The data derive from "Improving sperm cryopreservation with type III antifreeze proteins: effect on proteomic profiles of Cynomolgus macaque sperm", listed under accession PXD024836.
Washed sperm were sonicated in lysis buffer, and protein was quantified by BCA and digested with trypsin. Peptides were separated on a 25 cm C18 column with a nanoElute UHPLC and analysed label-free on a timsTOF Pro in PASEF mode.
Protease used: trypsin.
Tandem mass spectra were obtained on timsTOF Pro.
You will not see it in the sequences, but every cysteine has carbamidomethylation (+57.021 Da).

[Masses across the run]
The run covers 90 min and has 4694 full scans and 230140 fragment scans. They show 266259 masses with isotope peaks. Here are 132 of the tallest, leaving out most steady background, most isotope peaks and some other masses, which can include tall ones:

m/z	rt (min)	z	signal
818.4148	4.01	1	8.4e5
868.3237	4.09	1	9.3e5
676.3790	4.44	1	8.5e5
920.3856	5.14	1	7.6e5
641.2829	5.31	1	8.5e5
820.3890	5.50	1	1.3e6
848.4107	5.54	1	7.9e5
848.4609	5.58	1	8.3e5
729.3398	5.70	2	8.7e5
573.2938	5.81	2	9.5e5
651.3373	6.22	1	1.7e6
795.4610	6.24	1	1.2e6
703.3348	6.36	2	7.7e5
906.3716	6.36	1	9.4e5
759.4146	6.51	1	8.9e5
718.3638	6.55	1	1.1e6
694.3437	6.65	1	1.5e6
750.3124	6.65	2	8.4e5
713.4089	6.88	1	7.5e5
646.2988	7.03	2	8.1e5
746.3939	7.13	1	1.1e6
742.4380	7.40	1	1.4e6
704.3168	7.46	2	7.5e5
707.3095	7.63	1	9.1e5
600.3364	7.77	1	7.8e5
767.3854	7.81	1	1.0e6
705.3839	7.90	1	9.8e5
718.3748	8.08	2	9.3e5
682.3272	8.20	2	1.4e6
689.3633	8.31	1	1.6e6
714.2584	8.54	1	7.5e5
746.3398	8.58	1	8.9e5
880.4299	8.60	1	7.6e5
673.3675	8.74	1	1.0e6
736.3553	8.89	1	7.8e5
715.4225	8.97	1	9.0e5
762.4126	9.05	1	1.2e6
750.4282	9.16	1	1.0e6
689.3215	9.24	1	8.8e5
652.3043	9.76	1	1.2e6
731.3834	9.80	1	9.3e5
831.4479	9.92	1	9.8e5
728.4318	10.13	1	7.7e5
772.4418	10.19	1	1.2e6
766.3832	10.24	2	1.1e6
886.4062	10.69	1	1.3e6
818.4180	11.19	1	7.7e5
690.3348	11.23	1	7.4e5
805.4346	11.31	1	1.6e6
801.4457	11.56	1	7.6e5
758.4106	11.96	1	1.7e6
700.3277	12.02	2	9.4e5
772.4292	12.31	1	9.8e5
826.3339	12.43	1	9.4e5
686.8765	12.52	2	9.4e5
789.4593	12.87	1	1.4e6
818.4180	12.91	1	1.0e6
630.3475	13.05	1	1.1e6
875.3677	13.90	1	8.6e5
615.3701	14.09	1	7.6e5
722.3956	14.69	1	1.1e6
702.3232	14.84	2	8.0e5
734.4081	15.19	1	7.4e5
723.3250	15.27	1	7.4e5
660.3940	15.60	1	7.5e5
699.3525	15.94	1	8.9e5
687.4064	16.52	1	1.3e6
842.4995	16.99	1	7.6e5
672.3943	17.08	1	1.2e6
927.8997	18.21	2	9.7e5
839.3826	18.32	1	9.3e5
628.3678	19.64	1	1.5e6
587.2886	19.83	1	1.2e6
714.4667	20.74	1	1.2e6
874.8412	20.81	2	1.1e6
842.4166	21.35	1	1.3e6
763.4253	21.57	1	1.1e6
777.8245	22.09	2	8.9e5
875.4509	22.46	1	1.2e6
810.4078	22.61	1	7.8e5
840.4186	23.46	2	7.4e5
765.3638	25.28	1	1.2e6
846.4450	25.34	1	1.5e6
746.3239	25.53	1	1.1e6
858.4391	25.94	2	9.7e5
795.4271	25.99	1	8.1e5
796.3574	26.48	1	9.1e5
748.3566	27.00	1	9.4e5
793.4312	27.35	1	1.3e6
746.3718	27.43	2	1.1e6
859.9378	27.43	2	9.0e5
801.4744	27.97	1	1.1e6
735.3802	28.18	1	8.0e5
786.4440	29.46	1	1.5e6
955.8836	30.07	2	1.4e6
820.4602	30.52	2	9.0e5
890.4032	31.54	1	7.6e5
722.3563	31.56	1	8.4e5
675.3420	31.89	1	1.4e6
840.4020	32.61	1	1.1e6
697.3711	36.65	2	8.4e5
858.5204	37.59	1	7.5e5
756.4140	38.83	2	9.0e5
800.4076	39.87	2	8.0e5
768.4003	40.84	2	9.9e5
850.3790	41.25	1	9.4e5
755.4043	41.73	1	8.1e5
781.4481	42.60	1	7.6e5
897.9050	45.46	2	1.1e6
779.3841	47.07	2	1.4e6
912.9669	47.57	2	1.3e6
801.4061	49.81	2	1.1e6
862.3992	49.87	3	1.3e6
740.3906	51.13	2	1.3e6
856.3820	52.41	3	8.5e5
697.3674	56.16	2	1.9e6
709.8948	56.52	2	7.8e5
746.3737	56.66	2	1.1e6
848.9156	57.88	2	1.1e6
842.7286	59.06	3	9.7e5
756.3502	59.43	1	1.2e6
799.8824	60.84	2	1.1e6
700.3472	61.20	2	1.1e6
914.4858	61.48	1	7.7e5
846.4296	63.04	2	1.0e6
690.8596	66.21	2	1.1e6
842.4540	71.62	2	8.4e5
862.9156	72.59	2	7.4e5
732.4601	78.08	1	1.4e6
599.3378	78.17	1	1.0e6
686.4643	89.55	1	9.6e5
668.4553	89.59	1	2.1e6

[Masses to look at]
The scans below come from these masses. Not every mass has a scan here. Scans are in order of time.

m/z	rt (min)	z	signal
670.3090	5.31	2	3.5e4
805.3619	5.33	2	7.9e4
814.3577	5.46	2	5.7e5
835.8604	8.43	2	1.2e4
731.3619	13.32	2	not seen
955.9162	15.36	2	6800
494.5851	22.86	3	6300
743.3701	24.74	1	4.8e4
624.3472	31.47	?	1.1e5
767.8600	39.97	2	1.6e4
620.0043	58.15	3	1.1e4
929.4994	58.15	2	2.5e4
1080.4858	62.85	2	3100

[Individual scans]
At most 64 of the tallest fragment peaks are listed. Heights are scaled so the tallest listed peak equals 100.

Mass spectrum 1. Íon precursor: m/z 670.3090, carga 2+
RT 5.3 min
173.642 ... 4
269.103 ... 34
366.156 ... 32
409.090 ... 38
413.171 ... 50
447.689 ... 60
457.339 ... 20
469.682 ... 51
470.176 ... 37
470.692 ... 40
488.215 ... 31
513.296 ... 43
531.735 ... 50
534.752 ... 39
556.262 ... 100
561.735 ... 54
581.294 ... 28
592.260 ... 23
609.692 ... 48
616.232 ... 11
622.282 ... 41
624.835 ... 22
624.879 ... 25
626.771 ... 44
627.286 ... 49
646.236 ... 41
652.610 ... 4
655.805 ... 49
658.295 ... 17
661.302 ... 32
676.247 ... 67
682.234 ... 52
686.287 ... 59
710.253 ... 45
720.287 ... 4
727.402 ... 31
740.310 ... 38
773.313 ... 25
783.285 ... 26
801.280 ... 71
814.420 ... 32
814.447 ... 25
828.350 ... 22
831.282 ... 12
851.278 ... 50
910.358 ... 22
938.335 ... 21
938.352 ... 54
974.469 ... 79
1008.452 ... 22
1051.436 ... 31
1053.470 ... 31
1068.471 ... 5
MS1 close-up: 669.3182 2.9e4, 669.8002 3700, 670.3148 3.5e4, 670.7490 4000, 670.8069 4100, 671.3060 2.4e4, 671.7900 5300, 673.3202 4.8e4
Likeliest peptide: PMHCSSTHIAAK (confidence 99%)
Assigned peaks: 366.16 = b3; 413.17 = int SSTH; 469.68 = b8++; 556.26 = y10++; 561.74 = b10++; 661.30 = precursor-H2O++; 682.23 = b6-H2O; 727.40 = y7; 783.29 = b7-H2O; 801.28 = b7; 814.45 = y8; 910.36 = a8; 938.35 = b8; 974.47 = y9; 1051.44 = b9

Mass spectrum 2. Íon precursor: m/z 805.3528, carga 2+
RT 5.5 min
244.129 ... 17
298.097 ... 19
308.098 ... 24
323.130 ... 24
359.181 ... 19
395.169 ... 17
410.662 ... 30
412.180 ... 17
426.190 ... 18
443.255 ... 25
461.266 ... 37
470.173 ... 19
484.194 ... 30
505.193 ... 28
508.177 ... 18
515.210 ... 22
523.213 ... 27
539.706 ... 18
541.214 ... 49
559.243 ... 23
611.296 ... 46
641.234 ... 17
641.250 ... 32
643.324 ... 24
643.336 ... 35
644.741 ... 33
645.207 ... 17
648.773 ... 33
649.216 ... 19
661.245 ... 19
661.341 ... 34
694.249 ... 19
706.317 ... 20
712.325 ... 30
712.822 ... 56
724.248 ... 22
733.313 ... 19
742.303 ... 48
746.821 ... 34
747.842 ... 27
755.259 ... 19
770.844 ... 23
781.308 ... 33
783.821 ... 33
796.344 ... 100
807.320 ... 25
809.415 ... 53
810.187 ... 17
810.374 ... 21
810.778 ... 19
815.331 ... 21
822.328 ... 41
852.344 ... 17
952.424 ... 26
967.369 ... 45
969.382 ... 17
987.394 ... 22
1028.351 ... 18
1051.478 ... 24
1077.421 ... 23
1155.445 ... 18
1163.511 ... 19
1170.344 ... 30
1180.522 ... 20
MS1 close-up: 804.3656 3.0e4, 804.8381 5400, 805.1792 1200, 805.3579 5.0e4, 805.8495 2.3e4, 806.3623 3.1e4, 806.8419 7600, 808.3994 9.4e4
Likeliest peptide: unknown

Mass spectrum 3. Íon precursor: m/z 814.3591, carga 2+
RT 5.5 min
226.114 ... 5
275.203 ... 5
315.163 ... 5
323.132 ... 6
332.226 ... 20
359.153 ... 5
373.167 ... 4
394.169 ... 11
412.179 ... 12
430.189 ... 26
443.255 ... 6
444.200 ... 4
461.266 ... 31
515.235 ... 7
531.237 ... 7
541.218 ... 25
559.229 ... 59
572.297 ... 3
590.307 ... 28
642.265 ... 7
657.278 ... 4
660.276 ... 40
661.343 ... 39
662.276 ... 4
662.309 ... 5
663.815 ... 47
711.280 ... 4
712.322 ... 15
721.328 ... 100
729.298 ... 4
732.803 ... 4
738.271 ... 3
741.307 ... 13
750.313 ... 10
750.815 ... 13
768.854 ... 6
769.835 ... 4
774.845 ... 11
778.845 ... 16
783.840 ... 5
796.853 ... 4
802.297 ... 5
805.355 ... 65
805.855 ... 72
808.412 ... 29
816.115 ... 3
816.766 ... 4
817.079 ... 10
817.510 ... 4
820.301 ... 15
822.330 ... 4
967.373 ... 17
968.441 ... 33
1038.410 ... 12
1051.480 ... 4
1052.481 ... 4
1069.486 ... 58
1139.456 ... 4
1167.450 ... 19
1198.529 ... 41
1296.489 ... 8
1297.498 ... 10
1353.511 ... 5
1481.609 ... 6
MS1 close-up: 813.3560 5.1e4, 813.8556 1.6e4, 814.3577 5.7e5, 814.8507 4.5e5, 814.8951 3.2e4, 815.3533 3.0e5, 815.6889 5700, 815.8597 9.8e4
Likeliest peptide: ADDKETCFAEEGKK (confidence 99%)
Assigned peaks: 275.20 = y2; 315.16 = int EGK; 332.23 = y3; 359.15 = int DDK; 373.17 = int DKE; 412.18 = b4-H2O; 430.19 = b4; 443.26 = y4-H2O; 461.27 = y4; 531.24 = a5; 541.22 = b5-H2O; 559.23 = b5; 572.30 = y5-H2O; 590.31 = y5; 642.27 = b6-H2O; 660.28 = b6; 661.34 = y6; 663.82 = y11++; 712.32 = y12-H2O++; 721.33 = y12++; 741.31 = b13++; 769.84 = y13-H2O++; 778.85 = y13++; 802.30 = b7-H2O; 805.36 = precursor-H2O++; 805.86 = precursor-H2O++ isotope; 808.41 = y7; 820.30 = b7; 967.37 = b8; 968.44 = y8; 1038.41 = b9; 1051.48 = y9-H2O; 1052.48 = y9-H2O isotope; 1069.49 = y9; 1139.46 = a10; 1167.45 = b10; 1198.53 = y10; 1296.49 = b11; 1297.50 = b11 isotope; 1353.51 = b12; 1481.61 = b13

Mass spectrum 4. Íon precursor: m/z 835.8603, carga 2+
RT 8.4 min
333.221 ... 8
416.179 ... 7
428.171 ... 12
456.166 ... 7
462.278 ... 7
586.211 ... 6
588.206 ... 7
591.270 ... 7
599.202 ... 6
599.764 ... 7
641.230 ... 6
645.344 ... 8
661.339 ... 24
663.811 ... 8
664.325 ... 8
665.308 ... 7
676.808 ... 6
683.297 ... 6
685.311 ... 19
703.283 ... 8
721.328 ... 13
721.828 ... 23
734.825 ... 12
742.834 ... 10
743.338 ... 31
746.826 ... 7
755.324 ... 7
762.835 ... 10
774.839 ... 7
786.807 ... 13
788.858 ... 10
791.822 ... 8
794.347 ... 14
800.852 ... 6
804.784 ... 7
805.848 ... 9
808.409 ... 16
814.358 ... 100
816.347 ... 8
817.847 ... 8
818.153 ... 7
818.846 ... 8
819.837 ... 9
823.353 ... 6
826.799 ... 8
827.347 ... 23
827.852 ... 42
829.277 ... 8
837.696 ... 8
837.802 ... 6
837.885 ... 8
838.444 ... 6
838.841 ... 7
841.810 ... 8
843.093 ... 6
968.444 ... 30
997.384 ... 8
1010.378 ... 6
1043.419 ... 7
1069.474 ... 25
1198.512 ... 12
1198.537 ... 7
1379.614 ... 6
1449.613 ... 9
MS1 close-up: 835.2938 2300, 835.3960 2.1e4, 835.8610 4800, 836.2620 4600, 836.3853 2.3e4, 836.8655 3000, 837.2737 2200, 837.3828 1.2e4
Likeliest peptide: ADDK(+43.01)ETCFAEEGKK (confidence 25%); else (+43.01)-ADDKETCFAEEGKK (confidence 10%)
Assigned peaks (first sequence): 456.17 = b4-NH3; 591.27 = y10-NH3++; 599.76 = y10++; 661.34 = y6; 676.81 = y11-NH3++; 685.31 = y11++; 703.28 = b6; 742.83 = y12++; 791.82 = y13-NH3++; 808.41 = y7; 827.35 = precursor-NH3++; 827.85 = precursor-NH3++ isotope; 968.44 = y8; 1010.38 = b8; 1069.47 = y9; 1198.54 = y10

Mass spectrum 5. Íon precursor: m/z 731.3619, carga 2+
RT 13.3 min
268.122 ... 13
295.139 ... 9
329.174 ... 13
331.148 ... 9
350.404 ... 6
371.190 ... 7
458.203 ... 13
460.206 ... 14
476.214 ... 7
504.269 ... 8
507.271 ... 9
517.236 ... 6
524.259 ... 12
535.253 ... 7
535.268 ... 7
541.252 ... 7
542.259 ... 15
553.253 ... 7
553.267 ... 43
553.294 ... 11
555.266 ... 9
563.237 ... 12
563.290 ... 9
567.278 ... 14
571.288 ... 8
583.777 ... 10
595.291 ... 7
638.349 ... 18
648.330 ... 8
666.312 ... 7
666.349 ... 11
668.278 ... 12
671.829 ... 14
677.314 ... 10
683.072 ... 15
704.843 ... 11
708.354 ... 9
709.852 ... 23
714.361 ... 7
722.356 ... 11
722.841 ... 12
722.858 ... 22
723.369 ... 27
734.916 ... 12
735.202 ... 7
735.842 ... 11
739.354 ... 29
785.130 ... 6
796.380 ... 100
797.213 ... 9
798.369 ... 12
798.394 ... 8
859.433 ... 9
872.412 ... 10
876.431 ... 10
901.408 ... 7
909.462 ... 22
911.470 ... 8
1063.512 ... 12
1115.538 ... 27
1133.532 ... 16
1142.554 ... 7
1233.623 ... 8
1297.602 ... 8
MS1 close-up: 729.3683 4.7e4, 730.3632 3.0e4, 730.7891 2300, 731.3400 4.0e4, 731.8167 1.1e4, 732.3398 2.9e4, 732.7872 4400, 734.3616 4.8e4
Likeliest peptide: TQVSHIGPGTYSSK (confidence 90%)
Assigned peaks: 329.17 = b3; 535.25 = b5-H2O; 553.27 = b5; 567.28 = y11++; 571.29 = b11++; 666.35 = b6; 671.83 = y13-H2O++; 722.36 = precursor-H2O++; 722.86 = precursor-NH3++; 723.37 = b7; 739.35 = y7; 796.38 = y8; 859.43 = b9-H2O; 909.46 = y9; 1115.54 = y11-H2O; 1297.60 = b13-H2O

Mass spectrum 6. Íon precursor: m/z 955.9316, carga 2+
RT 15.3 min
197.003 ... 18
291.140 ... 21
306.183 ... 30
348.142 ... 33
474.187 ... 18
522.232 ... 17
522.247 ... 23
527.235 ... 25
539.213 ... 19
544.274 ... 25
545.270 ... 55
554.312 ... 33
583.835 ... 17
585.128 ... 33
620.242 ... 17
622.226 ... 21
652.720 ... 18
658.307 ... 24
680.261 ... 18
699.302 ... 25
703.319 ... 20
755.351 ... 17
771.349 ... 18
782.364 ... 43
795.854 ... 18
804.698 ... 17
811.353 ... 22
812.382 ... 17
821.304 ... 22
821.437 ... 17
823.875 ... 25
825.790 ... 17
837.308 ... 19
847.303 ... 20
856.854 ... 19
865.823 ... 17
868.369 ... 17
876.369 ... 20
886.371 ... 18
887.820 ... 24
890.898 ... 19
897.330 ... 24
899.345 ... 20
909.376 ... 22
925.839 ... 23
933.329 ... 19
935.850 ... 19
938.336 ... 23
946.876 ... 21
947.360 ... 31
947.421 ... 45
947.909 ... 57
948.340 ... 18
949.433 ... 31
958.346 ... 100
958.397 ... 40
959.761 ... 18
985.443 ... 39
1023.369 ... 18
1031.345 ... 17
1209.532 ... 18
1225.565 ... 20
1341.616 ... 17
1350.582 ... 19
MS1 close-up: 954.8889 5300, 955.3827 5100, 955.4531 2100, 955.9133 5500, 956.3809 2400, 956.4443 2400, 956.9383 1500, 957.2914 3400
Likeliest peptide: LCQHFEAVHSGTPVTNN (confidence 65%)
Assigned peaks: 348.14 = y3; 527.24 = y5-NH3; 544.27 = y5; 755.35 = y14++; 771.35 = y8-H2O; 782.36 = b14++; 823.88 = b15-H2O++; 868.37 = b7-H2O; 886.37 = b7; 947.42 = precursor-NH3++; 985.44 = b8; 1209.53 = b10; 1225.57 = y12; 1350.58 = b12-NH3

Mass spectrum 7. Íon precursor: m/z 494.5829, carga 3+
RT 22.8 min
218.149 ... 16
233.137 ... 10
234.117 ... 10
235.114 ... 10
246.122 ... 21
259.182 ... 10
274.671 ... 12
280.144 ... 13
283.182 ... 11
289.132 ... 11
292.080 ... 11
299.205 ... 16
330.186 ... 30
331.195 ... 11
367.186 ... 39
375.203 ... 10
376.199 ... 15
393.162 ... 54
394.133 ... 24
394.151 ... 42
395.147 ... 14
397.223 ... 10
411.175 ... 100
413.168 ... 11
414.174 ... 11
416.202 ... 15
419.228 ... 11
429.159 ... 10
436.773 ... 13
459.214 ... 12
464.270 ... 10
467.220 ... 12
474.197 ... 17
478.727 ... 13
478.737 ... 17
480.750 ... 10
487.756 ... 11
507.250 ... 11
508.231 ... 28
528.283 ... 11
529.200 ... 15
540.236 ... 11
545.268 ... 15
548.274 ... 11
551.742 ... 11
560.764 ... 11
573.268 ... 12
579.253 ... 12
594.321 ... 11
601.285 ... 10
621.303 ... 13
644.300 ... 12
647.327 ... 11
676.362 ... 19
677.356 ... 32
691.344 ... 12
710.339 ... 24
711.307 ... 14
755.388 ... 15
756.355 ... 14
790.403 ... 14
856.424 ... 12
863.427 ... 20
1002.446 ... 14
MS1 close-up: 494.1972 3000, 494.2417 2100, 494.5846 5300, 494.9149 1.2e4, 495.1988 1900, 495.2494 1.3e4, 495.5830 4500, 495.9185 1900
Likeliest peptide: CLHPLANE(-18.01)TFVAK (confidence 55%); else CLHPLANET(-18.01)FVAK (confidence 30%)
Assigned peaks (first sequence): 218.15 = y2; 246.12 = a2; 299.21 = y3-H2O; 393.16 = b3-H2O; 411.18 = b3; 459.21 = b8++; 487.76 = y9++; 508.23 = b4; 621.30 = b5; 676.36 = y6; 790.40 = y7

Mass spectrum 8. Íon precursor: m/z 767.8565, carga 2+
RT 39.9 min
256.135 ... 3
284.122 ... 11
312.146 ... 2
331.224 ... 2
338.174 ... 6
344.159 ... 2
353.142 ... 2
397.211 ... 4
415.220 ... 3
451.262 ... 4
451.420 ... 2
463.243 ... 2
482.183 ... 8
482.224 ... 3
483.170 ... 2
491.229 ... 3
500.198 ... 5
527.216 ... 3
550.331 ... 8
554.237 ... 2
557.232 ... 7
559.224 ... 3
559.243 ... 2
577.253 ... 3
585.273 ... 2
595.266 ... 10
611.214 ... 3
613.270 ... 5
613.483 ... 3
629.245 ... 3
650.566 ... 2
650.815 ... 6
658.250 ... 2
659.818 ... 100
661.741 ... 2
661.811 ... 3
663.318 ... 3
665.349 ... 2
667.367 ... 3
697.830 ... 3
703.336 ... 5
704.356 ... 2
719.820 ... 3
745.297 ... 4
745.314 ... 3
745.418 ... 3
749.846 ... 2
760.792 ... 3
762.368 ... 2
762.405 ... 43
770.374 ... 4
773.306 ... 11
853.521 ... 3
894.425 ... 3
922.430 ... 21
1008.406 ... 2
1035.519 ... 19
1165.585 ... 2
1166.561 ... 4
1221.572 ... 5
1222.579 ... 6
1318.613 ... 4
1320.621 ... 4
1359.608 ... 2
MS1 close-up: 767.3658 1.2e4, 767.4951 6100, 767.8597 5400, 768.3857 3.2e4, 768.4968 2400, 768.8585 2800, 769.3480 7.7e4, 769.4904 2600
Likeliest peptide: ESPGELCPDVLYR (confidence 99%)
Assigned peaks: 284.12 = int PGE; 338.17 = y2; 353.14 = b4-H2O; 451.26 = y3; 482.18 = b5-H2O; 500.20 = b5; 550.33 = y4; 557.23 = int PGELC; 595.27 = b6-H2O; 613.27 = b6; 650.82 = y11-H2O++; 659.82 = y11++; 665.35 = y5; 703.34 = y12++; 745.31 = a7; 762.41 = y6; 773.31 = b7; 922.43 = y7; 1035.52 = y8; 1221.57 = y10; 1222.58 = y10 isotope; 1318.61 = y11

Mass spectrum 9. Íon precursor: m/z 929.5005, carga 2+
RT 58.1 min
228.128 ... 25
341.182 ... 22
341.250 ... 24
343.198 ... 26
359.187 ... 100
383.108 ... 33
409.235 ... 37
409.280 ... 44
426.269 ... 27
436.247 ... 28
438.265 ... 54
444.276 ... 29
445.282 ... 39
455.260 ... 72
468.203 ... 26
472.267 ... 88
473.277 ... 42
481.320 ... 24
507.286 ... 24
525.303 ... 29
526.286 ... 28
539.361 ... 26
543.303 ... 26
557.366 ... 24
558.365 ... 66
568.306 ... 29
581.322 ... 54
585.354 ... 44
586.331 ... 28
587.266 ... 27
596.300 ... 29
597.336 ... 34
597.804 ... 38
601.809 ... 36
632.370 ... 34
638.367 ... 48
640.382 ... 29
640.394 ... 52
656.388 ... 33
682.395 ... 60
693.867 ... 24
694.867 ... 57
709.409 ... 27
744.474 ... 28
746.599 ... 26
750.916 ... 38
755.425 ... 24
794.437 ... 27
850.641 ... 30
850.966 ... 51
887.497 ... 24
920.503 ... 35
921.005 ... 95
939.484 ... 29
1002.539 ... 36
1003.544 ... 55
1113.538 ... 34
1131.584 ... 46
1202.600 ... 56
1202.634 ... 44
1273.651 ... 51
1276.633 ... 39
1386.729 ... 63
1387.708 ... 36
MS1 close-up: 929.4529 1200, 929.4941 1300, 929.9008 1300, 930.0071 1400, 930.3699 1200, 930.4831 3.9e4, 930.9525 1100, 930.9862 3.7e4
Likeliest peptide: SAISLLAAEEEIN(+0.98)QLKK (confidence 35%); else SAISLLAAEEEINQ(+0.98)LKK (confidence 25%)
Assigned peaks (first sequence): 341.18 = b4-H2O; 359.19 = b4; 444.28 = a5; 472.27 = b5; 585.35 = b6; 601.81 = y10++; 656.39 = b7; 693.87 = y12++; 709.41 = b8-H2O; 744.47 = y6; 920.50 = precursor-H2O++; 921.01 = precursor-NH3++; 1002.54 = y8; 1131.58 = y9; 1202.63 = y10; 1273.65 = y11; 1386.73 = y12

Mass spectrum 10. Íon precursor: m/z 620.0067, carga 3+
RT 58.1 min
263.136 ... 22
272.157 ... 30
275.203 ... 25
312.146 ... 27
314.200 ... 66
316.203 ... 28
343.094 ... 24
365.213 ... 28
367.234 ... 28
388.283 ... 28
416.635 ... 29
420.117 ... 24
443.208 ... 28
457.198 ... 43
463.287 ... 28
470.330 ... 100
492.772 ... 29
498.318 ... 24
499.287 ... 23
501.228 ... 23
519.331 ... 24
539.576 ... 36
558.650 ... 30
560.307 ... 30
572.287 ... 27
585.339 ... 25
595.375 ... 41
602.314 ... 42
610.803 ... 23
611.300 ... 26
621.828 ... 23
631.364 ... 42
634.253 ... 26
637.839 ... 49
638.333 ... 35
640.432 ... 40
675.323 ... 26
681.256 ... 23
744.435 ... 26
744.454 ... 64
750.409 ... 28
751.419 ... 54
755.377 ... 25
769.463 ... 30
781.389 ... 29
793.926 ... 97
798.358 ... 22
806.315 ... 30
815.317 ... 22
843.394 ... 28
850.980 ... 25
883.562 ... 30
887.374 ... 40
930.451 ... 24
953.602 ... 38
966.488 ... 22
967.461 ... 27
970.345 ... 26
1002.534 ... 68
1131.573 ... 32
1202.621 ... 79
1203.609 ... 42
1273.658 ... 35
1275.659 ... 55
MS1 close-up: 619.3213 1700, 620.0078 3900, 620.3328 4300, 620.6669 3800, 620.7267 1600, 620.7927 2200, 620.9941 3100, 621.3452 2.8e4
Likeliest peptide: SAISLLAAEEEIN(+0.98)QLKK (confidence 65%); else SAISLLAAEEEINQ(+0.98)LKK (confidence 35%)
Assigned peaks (first sequence): 272.16 = b3; 275.20 = y2; 388.28 = y3; 492.77 = y8-H2O++; 631.36 = y5; 744.45 = y6; 750.41 = y13++; 793.93 = y14++; 1002.53 = y8; 1131.57 = y9; 1202.62 = y10; 1273.66 = y11

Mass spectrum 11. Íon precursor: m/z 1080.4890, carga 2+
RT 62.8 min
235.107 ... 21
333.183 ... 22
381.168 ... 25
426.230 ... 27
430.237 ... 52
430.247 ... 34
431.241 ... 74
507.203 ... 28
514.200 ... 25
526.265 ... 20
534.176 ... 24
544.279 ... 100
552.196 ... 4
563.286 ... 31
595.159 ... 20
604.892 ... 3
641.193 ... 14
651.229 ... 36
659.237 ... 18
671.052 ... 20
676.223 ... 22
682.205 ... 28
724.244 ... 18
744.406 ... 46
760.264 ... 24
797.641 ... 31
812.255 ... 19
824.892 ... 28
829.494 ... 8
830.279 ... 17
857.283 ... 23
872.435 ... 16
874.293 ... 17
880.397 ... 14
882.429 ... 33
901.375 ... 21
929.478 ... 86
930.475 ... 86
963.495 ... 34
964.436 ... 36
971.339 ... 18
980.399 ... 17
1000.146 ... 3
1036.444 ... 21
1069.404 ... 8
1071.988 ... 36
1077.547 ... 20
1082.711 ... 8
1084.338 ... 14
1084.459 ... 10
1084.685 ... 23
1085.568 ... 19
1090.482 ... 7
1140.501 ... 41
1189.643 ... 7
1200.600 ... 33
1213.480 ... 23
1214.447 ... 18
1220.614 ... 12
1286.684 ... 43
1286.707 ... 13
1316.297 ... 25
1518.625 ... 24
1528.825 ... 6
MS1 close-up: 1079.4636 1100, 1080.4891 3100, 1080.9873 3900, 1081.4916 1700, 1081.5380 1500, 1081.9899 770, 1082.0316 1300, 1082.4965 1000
Likeliest peptide: FSYDCSNPLFGQTVNPWK (confidence 99%)
Assigned peaks: 235.11 = b2; 430.25 = y3; 544.28 = y4; 744.41 = y6; 760.26 = b6; 857.28 = b7-NH3; 874.29 = b7; 929.48 = y8; 930.48 = y8 isotope; 971.34 = b8; 1071.99 = precursor-NH3++; 1084.46 = b9; 1189.64 = y10; 1213.48 = b10-H2O; 1286.68 = y11

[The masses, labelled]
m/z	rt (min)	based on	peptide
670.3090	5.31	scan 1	PMHCSSTHIAAK
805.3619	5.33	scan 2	unlabelled
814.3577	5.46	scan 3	ADDKETCFAEEGKK
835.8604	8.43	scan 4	ADDK(+43.01)ETCFAEEGKK (only a guess)
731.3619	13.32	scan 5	TQVSHIGPGTYSSK
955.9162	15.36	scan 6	LCQHFEAVHSGTPVTNN (uncertain)
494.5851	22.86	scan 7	CLHPLANE(-18.01)TFVAK (site uncertain)
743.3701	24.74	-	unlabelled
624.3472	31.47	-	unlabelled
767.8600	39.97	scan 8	ESPGELCPDVLYR
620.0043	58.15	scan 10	SAISLLAAEEEIN(+0.98)QLKK (site uncertain)
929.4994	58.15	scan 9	SAISLLAAEEEIN(+0.98)QLKK (only a guess)
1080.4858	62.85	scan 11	FSYDCSNPLFGQTVNPWK